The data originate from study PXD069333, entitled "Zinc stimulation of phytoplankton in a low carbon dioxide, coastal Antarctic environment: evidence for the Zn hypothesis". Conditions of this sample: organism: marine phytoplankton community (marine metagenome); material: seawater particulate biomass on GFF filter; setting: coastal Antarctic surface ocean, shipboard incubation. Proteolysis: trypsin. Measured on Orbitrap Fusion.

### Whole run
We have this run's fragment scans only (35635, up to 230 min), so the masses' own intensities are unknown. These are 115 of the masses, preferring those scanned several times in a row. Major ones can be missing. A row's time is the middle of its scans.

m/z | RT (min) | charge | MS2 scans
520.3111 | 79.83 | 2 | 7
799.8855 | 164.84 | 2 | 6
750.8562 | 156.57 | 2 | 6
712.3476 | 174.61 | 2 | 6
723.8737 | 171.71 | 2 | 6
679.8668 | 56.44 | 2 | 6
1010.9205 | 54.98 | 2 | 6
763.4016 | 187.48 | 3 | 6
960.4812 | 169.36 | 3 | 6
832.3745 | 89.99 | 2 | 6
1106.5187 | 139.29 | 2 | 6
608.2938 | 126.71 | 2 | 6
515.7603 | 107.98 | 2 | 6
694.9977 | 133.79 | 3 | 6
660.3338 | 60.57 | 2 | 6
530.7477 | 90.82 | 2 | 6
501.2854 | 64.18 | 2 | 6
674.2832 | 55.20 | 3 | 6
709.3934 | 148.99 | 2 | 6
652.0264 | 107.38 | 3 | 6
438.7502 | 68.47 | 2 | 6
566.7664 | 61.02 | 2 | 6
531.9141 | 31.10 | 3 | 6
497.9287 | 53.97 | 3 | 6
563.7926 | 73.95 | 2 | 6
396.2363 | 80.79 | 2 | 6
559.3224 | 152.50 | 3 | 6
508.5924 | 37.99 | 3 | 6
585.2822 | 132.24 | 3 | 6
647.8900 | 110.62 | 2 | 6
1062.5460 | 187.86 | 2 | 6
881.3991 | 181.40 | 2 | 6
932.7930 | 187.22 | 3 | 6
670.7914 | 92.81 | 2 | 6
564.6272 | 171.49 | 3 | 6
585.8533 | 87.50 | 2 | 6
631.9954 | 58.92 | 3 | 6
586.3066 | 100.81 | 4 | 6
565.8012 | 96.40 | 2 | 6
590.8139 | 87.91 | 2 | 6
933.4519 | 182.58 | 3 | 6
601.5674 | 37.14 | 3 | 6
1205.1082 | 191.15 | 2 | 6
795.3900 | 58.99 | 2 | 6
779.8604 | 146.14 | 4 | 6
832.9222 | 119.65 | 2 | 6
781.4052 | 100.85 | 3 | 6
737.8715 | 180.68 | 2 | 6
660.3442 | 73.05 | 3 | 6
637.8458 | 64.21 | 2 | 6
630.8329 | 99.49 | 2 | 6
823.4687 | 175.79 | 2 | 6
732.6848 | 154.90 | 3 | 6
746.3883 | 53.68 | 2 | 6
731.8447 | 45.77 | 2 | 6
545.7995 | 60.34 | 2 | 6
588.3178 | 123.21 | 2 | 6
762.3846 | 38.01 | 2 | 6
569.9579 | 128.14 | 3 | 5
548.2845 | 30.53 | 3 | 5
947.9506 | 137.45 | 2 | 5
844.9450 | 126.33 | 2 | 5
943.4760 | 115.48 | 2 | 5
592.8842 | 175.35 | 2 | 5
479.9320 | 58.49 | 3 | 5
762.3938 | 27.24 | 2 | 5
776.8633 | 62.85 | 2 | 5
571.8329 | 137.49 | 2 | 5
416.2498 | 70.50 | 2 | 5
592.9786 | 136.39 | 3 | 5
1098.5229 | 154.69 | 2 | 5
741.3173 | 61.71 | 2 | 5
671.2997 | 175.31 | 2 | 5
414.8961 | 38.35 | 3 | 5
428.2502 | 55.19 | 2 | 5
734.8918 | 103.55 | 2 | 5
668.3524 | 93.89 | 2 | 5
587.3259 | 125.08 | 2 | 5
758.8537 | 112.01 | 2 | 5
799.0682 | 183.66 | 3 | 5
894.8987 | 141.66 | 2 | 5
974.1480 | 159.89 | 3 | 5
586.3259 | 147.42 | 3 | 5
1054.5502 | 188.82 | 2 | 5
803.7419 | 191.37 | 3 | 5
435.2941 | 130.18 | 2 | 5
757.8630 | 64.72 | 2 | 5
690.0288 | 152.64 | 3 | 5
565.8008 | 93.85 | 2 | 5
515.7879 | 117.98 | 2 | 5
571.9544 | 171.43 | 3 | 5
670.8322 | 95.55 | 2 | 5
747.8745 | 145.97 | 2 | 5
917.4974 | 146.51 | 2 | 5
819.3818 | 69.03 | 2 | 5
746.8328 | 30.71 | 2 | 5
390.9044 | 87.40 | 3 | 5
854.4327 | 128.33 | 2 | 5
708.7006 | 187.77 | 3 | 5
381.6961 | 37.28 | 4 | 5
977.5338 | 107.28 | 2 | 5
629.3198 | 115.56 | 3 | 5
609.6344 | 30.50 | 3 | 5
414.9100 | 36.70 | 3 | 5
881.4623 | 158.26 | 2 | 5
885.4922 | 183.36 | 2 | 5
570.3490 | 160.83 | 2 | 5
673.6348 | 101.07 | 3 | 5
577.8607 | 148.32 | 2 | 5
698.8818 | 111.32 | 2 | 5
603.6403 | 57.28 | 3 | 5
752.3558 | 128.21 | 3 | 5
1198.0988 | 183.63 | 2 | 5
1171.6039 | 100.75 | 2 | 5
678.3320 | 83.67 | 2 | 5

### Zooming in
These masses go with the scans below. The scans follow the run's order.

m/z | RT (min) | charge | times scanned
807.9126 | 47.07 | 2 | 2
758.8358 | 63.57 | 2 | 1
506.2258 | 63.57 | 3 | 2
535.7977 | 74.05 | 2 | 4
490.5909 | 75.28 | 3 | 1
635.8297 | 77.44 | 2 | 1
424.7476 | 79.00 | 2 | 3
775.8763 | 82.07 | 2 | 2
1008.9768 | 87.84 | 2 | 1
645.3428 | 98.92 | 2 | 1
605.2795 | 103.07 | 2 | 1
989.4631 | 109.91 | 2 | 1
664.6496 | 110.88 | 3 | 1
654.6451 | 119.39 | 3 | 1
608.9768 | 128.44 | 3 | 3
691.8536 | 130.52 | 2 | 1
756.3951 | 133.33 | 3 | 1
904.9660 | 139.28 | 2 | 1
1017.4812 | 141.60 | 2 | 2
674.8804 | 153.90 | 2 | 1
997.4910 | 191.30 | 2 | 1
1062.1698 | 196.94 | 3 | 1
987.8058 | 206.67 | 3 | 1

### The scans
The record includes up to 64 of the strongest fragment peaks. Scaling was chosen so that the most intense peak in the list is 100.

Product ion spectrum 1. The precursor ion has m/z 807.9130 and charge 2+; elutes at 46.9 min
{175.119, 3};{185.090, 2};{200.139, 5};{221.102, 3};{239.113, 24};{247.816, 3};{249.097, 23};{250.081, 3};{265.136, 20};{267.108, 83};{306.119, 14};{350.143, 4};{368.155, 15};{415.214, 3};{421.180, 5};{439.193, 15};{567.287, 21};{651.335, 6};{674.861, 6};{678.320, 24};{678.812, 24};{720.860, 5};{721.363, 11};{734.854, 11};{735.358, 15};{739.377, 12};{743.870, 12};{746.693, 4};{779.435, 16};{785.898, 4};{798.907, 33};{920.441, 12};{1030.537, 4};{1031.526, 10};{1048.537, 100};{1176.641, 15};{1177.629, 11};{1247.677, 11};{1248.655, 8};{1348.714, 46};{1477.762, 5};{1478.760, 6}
Fragment assignments:
ion	m/z
AK internal	200.14
a2	239.11
b2-H2O	249.10
b2	267.11
b3-H2O	350.14
b3	368.16
b4-H2O	421.18
b4	439.19
b5	567.29
y13 2+	674.86
b13 2+	678.32
b7	721.36
b14 2+	734.85
b14 2+ 13C	735.36
y14 2+	739.38
p-H2O 2+	798.91
y10-H2O	1030.54
y10-NH3	1031.53
y10	1048.54
y11	1176.64
y12	1247.68
y13	1348.71
y14	1477.76
y14 13C	1478.76
Candidate: HETAKPGDNVGLNIK + a sodium ion in place of a proton (+21.982 Da) (site open)
ID confidence: 90%

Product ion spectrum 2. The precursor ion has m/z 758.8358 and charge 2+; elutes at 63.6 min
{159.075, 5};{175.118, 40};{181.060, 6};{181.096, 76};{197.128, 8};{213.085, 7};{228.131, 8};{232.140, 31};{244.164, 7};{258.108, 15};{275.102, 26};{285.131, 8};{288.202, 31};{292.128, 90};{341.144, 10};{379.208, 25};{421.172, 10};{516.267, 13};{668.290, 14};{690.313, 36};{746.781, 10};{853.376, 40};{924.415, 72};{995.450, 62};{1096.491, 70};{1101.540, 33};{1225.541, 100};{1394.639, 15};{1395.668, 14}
Fragment assignments:
ion	m/z
y1	175.12
y2	232.14
QE internal	258.11
b2-NH3	275.10
b2	292.13
y3	379.21
b3	421.17
y4	516.27
y5	690.31
y6	853.38
y7	924.42
y8	995.45
y9	1096.49
y10	1225.54
Candidate: YQETAAYC[+71.0371]HFGR
ID confidence: 90%

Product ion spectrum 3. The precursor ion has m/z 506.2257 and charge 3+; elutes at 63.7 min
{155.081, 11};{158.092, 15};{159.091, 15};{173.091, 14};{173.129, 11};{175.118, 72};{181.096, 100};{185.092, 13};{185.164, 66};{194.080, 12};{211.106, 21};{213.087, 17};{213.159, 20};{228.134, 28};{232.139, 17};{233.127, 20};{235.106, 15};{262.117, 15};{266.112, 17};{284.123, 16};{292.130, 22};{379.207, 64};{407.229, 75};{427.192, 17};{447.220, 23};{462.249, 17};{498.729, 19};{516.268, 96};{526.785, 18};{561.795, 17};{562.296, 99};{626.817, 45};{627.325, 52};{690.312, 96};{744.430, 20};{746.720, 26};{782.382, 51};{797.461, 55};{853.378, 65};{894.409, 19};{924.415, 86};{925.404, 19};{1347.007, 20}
The same neutral mass as scan 2, in a different charge state and at about the same time. The peaks in common include scan 2's b2, y1, y2, y3, y4, y5, y6 and y7.
Fragment assignments:
ion	m/z
y1-NH3	158.09
y1	175.12
y2	232.14
b2	292.13
y3	379.21
y6 2+	427.19
y4	516.27
y5	690.31
y6	853.38
y7	924.42
Candidate: YQETAAYC[+71.0371]HFGR
ID confidence: 90%

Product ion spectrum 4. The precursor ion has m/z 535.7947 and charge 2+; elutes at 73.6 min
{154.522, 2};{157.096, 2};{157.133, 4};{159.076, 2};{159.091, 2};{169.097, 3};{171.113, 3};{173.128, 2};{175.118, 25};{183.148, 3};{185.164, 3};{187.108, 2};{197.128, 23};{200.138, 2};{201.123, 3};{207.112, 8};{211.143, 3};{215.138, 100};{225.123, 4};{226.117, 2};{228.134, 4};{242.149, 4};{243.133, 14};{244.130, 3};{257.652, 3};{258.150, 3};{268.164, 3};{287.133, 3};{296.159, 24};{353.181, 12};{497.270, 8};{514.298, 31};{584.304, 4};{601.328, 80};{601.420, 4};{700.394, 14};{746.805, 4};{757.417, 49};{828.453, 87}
Fragment assignments:
ion	m/z
GV internal	157.10
VS-H2O internal	169.10
y1	175.12
PL-CO internal	183.15
VS internal	187.11
PL internal	211.14
a2	215.14
b2-H2O	225.12
GVS-H2O internal	226.12
AGV internal	228.13
IAG internal	242.15
b2	243.13
GVS internal	244.13
y2-NH3	287.13
b3-H2O	296.16
b4-H2O	353.18
y4-NH3	497.27
y4	514.30
y5-NH3	584.30
y5	601.33
y6	700.39
y7	757.42
y8	828.45
Candidate: EIAGVSPLER
ID confidence: 99%

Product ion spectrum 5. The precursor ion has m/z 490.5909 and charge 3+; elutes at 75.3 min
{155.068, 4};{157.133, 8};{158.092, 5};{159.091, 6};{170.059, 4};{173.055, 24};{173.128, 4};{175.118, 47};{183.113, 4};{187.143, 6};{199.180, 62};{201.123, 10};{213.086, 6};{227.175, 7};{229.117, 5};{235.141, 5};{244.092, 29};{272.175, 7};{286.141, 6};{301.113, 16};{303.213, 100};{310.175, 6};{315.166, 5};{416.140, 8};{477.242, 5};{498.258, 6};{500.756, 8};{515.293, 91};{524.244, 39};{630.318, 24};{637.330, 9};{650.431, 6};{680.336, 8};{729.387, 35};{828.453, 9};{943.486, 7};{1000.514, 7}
Fragment assignments:
ion	m/z
y1-NH3	158.09
DG internal	173.06
y1	175.12
a2	199.18
LD-CO internal	201.12
DP internal	213.09
b2	227.18
LD internal	229.12
DGA internal	244.09
LDG internal	286.14
DGAG internal	301.11
y2	303.21
y9 2+	500.76
y4	515.29
y5	630.32
y6	729.39
y7	828.45
y8	943.49
y9	1000.51
Candidate: LLDGAGDVVDPDKR
ID confidence: 99%

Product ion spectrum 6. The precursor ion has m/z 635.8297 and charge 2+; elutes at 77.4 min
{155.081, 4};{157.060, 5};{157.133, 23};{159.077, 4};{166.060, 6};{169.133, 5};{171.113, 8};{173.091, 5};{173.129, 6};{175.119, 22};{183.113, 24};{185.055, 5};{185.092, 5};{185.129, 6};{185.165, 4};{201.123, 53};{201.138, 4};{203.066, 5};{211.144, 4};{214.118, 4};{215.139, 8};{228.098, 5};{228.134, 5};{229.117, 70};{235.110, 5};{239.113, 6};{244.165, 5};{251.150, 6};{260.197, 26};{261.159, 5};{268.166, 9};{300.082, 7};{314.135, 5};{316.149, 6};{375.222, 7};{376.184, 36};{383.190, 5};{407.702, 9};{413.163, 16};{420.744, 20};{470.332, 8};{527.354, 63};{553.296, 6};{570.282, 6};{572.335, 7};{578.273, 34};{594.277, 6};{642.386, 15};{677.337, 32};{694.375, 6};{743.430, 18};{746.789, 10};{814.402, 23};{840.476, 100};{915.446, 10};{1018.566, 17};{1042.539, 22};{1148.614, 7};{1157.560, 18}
Fragment assignments:
ion	m/z
GP internal	155.08
DS-H2O internal	185.06
a2	201.12
DS internal	203.07
PL internal	211.14
b2	229.12
y2	260.20
GPL internal	268.17
DPT internal	314.14
b3	316.15
DGPL internal	383.19
b4-H2O	413.16
y8 2+	420.74
y4	470.33
y5	527.35
y11-H2O 2+	570.28
y6	642.39
y7	743.43
y8	840.48
y10	1042.54
y11	1157.56
Candidate: LDSDPTDGPLIK
ID confidence: 99%

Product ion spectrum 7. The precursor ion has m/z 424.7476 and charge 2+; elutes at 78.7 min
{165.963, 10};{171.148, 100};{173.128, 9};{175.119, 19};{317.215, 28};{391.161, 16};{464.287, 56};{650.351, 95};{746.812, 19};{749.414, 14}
Fragment assignments:
ion	m/z
a2	171.15
y3	317.22
GEFG internal	391.16
y4	464.29
y6	650.35
y7	749.41
Candidate: VVGEFGLK
ID confidence: 90%

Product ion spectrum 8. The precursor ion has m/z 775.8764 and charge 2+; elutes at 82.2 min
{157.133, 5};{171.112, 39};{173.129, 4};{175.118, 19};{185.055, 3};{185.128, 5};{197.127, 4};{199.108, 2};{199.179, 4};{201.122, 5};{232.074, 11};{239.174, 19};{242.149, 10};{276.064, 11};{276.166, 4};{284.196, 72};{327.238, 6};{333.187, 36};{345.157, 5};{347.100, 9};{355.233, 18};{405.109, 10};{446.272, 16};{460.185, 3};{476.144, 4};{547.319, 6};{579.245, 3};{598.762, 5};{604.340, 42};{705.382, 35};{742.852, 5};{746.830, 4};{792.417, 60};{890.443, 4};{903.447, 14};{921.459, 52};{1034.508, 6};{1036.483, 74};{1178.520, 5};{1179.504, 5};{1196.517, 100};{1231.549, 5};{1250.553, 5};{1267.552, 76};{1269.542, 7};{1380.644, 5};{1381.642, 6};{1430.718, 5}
Fragment assignments:
ion	m/z
LA-CO internal	157.13
b2	171.11
y1	175.12
LA internal	185.13
AC[+57.0215] internal	232.07
C[+57.0215]D internal	276.06
y2	276.17
b3	284.20
a4	327.24
y3	333.19
LAC[+57.0215] internal	345.16
AC[+57.0215]D internal	347.10
b4	355.23
C[+57.0215]DE internal	405.11
y4	446.27
LAC[+57.0215]D internal	460.19
AC[+57.0215]DE internal	476.14
y5	547.32
y11 2+	598.76
y6	604.34
y7	705.38
y8	792.42
y9-H2O	903.45
y9	921.46
y10	1036.48
y11	1196.52
y12	1267.55
y13	1380.64
y13 13C	1381.64
Candidate: GLLAC[+57.0215]DESTGTIGTR
ID confidence: 99%

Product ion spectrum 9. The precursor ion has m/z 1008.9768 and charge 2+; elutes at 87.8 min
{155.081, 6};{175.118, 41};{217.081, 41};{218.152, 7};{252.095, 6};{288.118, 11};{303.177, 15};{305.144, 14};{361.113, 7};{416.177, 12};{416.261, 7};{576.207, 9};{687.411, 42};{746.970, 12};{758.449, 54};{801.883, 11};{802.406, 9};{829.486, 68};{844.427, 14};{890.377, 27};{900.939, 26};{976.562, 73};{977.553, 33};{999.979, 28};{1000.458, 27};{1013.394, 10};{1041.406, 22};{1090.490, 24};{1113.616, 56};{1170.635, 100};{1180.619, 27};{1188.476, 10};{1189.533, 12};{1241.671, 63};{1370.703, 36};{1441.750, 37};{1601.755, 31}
Fragment assignments:
ion	m/z
y1	175.12
b2	217.08
b3	288.12
y2	303.18
b4	416.18
y3	416.26
b5	576.21
y6	687.41
y7	758.45
y8	829.49
y17 2+	900.94
y9	976.56
p-H2O 2+	999.98
p-NH3 2+	1000.46
b10	1041.41
y10	1113.62
y11	1170.64
b11	1188.48
y12	1241.67
y13	1370.70
y14	1441.75
Candidate: TDAQC[+57.0215]AEAGHFAAGTIIQR
ID confidence: 99%

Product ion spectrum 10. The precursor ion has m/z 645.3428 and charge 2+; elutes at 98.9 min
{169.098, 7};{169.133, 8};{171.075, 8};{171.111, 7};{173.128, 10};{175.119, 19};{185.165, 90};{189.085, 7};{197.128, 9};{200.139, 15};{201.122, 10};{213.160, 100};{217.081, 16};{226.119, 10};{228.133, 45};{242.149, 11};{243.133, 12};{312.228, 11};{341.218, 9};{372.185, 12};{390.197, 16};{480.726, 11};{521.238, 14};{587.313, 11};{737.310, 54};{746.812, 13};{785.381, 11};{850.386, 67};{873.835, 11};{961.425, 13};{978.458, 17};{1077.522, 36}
Fragment assignments:
ion	m/z
LS-CO internal	173.13
a2	185.17
SE-CO internal	189.09
VQ-CO internal	200.14
LS internal	201.12
b2	213.16
SE internal	217.08
VQ internal	228.13
QL internal	242.15
b3	312.23
LVQ internal	341.22
y3-H2O	372.19
y3	390.20
y8-H2O 2+	480.73
y4	521.24
y6	737.31
y7	850.39
y8-NH3	961.43
y8	978.46
y9	1077.52
Candidate: VLVQLSEMQDK
ID confidence: 99%

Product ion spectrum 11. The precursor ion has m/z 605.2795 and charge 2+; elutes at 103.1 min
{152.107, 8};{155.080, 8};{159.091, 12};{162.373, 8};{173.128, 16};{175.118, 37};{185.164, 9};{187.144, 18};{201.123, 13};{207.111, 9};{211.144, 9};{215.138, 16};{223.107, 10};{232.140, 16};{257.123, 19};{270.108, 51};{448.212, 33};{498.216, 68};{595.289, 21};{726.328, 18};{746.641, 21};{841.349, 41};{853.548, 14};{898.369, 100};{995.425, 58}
Fragment assignments:
ion	m/z
PG internal	155.08
y1	175.12
a2	187.14
b2	215.14
y2	232.14
PGD internal	270.11
y4	448.21
y9 2+	498.22
y5	595.29
y6	726.33
y7	841.35
y8	898.37
y9	995.43
Candidate: LTPGDMFSEGR
ID confidence: 99%

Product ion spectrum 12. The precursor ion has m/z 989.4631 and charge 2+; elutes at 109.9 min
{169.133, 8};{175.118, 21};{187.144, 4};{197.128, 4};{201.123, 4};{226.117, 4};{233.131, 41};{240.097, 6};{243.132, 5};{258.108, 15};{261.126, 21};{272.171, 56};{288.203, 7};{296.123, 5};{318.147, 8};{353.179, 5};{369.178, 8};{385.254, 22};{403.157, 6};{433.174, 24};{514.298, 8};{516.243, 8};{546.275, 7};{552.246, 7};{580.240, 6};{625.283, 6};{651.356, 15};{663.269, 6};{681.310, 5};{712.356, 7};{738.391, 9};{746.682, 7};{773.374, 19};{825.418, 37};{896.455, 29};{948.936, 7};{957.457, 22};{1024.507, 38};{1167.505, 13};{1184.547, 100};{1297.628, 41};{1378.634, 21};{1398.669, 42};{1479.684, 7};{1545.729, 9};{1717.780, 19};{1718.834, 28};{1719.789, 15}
Fragment assignments:
ion	m/z
y1	175.12
b2-CH4SO	197.13
a2	233.13
EL internal	243.13
b2	261.13
y2	272.17
b3	318.15
b4-CH4SO	369.18
y3	385.25
b4	433.17
y4	514.30
b5-CH4SO	516.24
a5	552.25
b5	580.24
y5	651.36
y6	738.39
y13 2+	773.37
y7	825.42
y8	896.46
p-CH4SO 2+	957.46
y9	1024.51
y10-NH3	1167.51
y10	1184.55
y11	1297.63
y12	1398.67
y13	1545.73
y15	1717.78
Candidate: M[+15.9949]IGDFTIC[+57.0215]QASSHELPR
ID confidence: 99%

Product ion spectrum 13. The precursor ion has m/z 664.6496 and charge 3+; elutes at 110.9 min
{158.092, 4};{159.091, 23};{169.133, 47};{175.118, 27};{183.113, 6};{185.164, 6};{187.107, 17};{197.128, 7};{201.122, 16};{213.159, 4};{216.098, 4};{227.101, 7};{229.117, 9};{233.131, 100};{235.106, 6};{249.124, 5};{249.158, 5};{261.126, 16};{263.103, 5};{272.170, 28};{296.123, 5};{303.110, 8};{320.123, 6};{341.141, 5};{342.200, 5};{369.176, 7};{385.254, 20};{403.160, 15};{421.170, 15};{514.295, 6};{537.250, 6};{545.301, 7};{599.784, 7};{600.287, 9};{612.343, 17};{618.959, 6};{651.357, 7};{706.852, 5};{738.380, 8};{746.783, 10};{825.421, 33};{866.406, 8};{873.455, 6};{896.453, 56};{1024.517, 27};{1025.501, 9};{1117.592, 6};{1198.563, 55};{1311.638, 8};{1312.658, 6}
Compared with scan 12, the neutral mass is about 14.02 Da heavier. The peaks in common include scan 12's y2, y3, y4, y5, y6, y7, y8 and y9. Shifted by that mass: scan 12's y10 to 1198.56, y11 to 1311.64.
Fragment assignments:
ion	m/z
y1-NH3	158.09
y1	175.12
b2-CH4SO	197.13
a2	233.13
DF-CO internal	235.11
FT internal	249.12
b2	261.13
DF internal	263.10
y2	272.17
C[+71.0371]Q internal	303.11
GDF internal	320.12
b4-CH4SO	369.18
y3	385.25
GDFT internal	421.17
y4	514.30
y10 2+	599.78
y10 2+ 13C	600.29
y5	651.36
y12 2+	706.85
y6	738.38
y7	825.42
y15 2+	866.41
y8	896.45
y9	1024.52
y10	1198.56
y11	1311.64
Candidate: M[+15.9949]IGDFTIC[+71.0371]QASSHELPR
ID confidence: 90%

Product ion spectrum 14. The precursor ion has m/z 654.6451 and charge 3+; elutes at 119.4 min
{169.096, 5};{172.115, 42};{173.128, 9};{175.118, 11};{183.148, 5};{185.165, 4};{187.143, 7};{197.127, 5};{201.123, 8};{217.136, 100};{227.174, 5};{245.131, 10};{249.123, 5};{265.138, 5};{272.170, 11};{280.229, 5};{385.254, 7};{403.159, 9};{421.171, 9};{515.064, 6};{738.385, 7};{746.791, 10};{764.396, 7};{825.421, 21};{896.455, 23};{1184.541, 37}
Relative to scan 12, the neutral mass is about 16.00 Da lighter. Shared peaks include that scan's y1, y2, y3, y6, y7, y8 and y10. Moved by the same mass: that scan's b2 to 245.13.
Fragment assignments:
ion	m/z
y1	175.12
a2	217.14
b2	245.13
FT internal	249.12
y2	272.17
y3	385.25
GDFT internal	421.17
y6	738.39
y7	825.42
y8	896.46
y10	1184.54
Candidate: MIGDFTIC[+57.0215]QASSHELPR
ID confidence: 99%

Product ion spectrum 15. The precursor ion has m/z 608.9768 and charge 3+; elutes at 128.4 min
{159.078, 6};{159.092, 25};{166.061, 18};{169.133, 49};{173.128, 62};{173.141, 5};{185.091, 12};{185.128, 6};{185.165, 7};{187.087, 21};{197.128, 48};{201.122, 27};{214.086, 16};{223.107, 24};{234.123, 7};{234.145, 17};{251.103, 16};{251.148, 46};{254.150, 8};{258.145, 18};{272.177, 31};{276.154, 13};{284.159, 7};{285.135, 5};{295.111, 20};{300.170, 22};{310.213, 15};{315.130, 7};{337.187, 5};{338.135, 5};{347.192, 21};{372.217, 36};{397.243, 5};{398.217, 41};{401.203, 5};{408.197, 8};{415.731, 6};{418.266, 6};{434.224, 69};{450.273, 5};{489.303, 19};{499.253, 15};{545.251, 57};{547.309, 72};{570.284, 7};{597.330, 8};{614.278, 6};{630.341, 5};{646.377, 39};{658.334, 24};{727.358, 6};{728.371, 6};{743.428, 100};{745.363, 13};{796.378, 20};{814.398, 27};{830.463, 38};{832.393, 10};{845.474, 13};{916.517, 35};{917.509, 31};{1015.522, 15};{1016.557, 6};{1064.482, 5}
Fragment assignments:
ion	m/z
PV-CO internal	169.13
LS-CO internal	173.13
SP internal	185.09
PV internal	197.13
LS internal	201.12
SY-CO internal	223.11
SY internal	251.10
b2	251.15
y2-H2O	258.15
y2	276.15
SPV internal	284.16
HF internal	285.14
FM[+15.9949] internal	295.11
PVI internal	310.21
SSY internal	338.14
y3	347.19
y7 2+	372.22
SPVI internal	397.24
b3	398.22
ISAE internal	401.20
y8 2+	415.73
y4	434.22
b4	545.25
y5	547.31
a5	630.34
y6	646.38
b5	658.33
b6-H2O	727.36
y7	743.43
b6	745.36
b7-H2O	814.40
y8	830.46
b7	832.39
b9-H2O	1064.48
Candidate: IHFM[+15.9949]LSSYSPVISAEK
ID confidence: 99%

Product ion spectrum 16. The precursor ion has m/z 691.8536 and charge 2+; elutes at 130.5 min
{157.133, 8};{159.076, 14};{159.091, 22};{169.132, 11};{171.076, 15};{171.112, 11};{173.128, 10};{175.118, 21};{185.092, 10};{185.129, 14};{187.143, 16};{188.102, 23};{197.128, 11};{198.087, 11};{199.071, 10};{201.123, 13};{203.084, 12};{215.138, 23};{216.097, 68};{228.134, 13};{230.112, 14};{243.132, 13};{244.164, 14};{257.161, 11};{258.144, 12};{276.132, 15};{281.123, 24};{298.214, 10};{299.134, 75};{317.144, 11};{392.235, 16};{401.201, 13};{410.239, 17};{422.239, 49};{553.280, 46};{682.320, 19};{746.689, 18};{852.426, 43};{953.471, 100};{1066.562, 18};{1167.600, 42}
Fragment assignments:
ion	m/z
TG internal	159.08
GL internal	171.11
TI-CO internal	187.14
a2	188.10
TI-H2O internal	197.13
b2-H2O	198.09
b2-NH3	199.07
TI internal	215.14
b2	216.10
LE internal	243.13
y2-H2O	257.16
y2-NH3	258.14
FQ internal	276.13
b3-H2O	299.13
b3	317.14
TGLE internal	401.20
y3	422.24
y4	553.28
y5	682.32
y7	852.43
y8	953.47
y9	1066.56
y10	1167.60
Candidate: NTTITGLEMFQK
ID confidence: 99%

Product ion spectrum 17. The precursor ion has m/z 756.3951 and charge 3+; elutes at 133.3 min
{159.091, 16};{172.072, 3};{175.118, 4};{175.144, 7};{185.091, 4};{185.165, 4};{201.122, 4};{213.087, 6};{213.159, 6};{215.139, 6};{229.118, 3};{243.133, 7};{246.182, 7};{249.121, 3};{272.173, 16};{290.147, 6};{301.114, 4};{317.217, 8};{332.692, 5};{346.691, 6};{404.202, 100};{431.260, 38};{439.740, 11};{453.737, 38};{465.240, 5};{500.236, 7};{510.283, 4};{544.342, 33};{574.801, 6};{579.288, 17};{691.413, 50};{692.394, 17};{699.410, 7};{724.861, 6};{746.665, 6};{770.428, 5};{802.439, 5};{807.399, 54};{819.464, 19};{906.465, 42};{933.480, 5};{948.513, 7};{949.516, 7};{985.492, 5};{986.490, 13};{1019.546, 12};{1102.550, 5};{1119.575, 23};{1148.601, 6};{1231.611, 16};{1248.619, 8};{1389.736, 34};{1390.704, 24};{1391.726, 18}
Fragment assignments:
ion	m/z
imm W	159.09
y1	175.12
VI-CO internal	185.17
VI internal	213.16
LT internal	215.14
y2	290.15
b6 2+	404.20
y8 2+	453.74
y9 2+	510.28
b14-H2O 2+	802.44
b6	807.40
y8	906.47
y9	1019.55
b11-NH3	1231.61
b11	1248.62
y13	1389.74
Candidate: WKDYLTAVDGVIFLVDAADR
ID confidence: 35%
Other contenders: another sequence or form [65%]

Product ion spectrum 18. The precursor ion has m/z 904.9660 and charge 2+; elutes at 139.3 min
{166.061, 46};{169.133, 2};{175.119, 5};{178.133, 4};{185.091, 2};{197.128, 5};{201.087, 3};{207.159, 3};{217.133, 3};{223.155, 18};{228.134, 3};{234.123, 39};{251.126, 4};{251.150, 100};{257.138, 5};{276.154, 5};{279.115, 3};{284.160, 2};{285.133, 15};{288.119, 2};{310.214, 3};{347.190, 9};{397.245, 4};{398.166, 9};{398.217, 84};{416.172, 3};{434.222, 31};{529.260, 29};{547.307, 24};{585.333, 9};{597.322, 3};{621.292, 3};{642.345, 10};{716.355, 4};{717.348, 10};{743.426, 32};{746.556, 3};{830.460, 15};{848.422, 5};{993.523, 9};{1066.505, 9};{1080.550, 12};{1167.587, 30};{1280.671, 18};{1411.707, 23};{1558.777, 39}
Against scan 15, this peptide measures about 15.99 Da lighter. Recurring here: scan 15's b2, b3, y2, y3, y4, y5, y7 and y8. Shifted by that mass: that scan's b4 to 529.26, b5 to 642.35.
Fragment assignments:
ion	m/z
PV-CO internal	169.13
SP internal	185.09
PV internal	197.13
AE internal	201.09
a2	223.16
b2	251.15
HF-CO internal	257.14
y2	276.15
FM internal	279.12
SPV internal	284.16
HF internal	285.13
SAE internal	288.12
PVI internal	310.21
y3	347.19
SPVI internal	397.25
b3	398.22
HFM internal	416.17
y4	434.22
b4	529.26
y5	547.31
PVISAE internal	597.32
b5	642.35
y7	743.43
y8	830.46
y15 2+	848.42
y9	993.52
b9	1066.51
y10	1080.55
y11	1167.59
y12	1280.67
y13	1411.71
y14	1558.78
Candidate: IHFMLSSYSPVISAEK
ID confidence: 99%

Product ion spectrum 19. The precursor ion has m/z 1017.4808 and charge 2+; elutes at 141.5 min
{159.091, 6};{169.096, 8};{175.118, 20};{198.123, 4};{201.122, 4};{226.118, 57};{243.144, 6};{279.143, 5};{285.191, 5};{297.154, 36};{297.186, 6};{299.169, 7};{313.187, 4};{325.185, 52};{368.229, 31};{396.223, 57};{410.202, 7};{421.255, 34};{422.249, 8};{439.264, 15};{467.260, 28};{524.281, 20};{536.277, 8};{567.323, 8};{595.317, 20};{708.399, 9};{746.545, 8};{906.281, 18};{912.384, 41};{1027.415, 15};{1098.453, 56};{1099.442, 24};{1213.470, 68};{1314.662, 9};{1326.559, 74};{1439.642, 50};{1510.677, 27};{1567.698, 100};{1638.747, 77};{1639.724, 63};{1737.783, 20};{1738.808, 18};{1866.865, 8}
Fragment assignments:
ion	m/z
b2	169.10
y1	175.12
PQ-CO internal	198.12
PQ internal	226.12
b3-H2O	279.14
b3	297.15
QVA internal	299.17
AGAL internal	313.19
PQV internal	325.19
a4	368.23
b4	396.22
y3	421.26
a5	439.26
b5	467.26
b6	524.28
y4	536.28
a7	567.32
b7	595.32
b8	708.40
y7	912.38
y8	1027.42
y9	1098.45
y10	1213.47
y11	1326.56
y12	1439.64
y13	1510.68
y14	1567.70
y15	1638.75
Candidate: APQVAGALLDADC[+57.0215]SEDFVR
ID confidence: 99%

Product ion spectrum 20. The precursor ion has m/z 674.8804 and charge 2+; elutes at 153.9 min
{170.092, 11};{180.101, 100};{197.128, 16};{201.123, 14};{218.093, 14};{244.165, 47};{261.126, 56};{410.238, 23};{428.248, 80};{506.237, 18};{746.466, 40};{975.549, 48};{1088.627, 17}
Fragment assignments:
ion	m/z
b2-CH4SO	197.13
SI internal	201.12
y2	244.17
b2	261.13
y4-H2O	410.24
y4	428.25
y9	975.55
y10	1088.63
Candidate: IM[+15.9949]LTFSIVPSPK
ID confidence: 90%

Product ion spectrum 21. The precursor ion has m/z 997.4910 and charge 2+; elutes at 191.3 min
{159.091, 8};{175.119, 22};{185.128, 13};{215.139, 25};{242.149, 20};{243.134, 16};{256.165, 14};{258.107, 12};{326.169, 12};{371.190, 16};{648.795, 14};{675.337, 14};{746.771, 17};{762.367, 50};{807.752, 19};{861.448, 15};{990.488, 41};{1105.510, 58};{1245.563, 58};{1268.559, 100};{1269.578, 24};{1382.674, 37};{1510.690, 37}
Fragment assignments:
ion	m/z
y1	175.12
a2	215.14
LQ internal	242.15
b2	243.13
QE internal	258.11
LQE internal	371.19
y6	675.34
y7	762.37
y8	861.45
y9	990.49
y10	1105.51
y11	1268.56
y13	1510.69
Candidate: EILQEIYDEVSSGNEIR
ID confidence: 99%

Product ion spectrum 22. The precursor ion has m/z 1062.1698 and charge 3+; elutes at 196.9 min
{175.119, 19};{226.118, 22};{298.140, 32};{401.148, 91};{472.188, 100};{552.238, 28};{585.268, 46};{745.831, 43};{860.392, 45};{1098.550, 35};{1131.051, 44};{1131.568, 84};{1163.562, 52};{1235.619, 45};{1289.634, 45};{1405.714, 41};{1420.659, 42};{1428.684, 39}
Fragment assignments:
ion	m/z
QP internal	226.12
b3	401.15
b4	472.19
b5	585.27
b7	860.39
y9	1098.55
y10	1235.62
y12	1405.71
Candidate: C[+57.0215]PE[+14.0157]ALFQPSFLGM[+15.9949]EAAGIHELTYNSIMK
ID confidence: 35%
Other contenders: another sequence or form [65%]

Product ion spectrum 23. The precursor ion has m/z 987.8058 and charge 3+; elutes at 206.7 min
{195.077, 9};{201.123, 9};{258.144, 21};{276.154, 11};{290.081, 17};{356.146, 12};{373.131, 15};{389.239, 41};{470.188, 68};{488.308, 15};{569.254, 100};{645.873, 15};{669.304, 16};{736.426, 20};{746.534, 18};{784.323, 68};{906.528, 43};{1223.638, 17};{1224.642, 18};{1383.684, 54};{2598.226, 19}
Fragment assignments:
ion	m/z
b2-NH3	195.08
TV internal	201.12
y2-H2O	258.14
y2	276.15
C[+57.0215]E internal	290.08
PEE internal	356.15
y3	389.24
b4	470.19
y4	488.31
b5	569.25
y6	736.43
y8	906.53
y11	1223.64
y11 13C	1224.64
y12	1383.68
Candidate: NPEEVPWGAEGADIIC[+57.0215]ESTGIFTVIEK
ID confidence: 90%

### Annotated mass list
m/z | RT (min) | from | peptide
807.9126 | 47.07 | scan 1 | HETAKPGDNVGLNIK and a sodium ion in place of a proton (+21.982 Da), position not fixed by the fragments
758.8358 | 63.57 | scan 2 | YQETAAYC[+71.0371]HFGR
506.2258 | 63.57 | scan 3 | YQETAAYC[+71.0371]HFGR
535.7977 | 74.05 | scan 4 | EIAGVSPLER
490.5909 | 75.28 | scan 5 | LLDGAGDVVDPDKR
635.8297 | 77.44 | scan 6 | LDSDPTDGPLIK
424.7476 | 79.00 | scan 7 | VVGEFGLK
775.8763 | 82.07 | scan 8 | GLLAC[+57.0215]DESTGTIGTR
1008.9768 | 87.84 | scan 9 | TDAQC[+57.0215]AEAGHFAAGTIIQR
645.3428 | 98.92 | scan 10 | VLVQLSEMQDK
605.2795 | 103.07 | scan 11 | LTPGDMFSEGR
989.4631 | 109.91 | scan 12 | M[+15.9949]IGDFTIC[+57.0215]QASSHELPR
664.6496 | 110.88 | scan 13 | M[+15.9949]IGDFTIC[+71.0371]QASSHELPR
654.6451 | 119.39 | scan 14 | MIGDFTIC[+57.0215]QASSHELPR
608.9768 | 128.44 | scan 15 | IHFM[+15.9949]LSSYSPVISAEK
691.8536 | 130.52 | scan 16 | NTTITGLEMFQK
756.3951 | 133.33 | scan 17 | WKDYLTAVDGVIFLVDAADR (only a guess)
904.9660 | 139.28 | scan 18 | IHFMLSSYSPVISAEK
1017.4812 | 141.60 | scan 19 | APQVAGALLDADC[+57.0215]SEDFVR
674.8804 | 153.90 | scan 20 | IM[+15.9949]LTFSIVPSPK
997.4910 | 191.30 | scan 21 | EILQEIYDEVSSGNEIR
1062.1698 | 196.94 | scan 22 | C[+57.0215]PE[+14.0157]ALFQPSFLGM[+15.9949]EAAGIHELTYNSIMK (only a guess)
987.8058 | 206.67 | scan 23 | NPEEVPWGAEGADIIC[+57.0215]ESTGIFTVIEK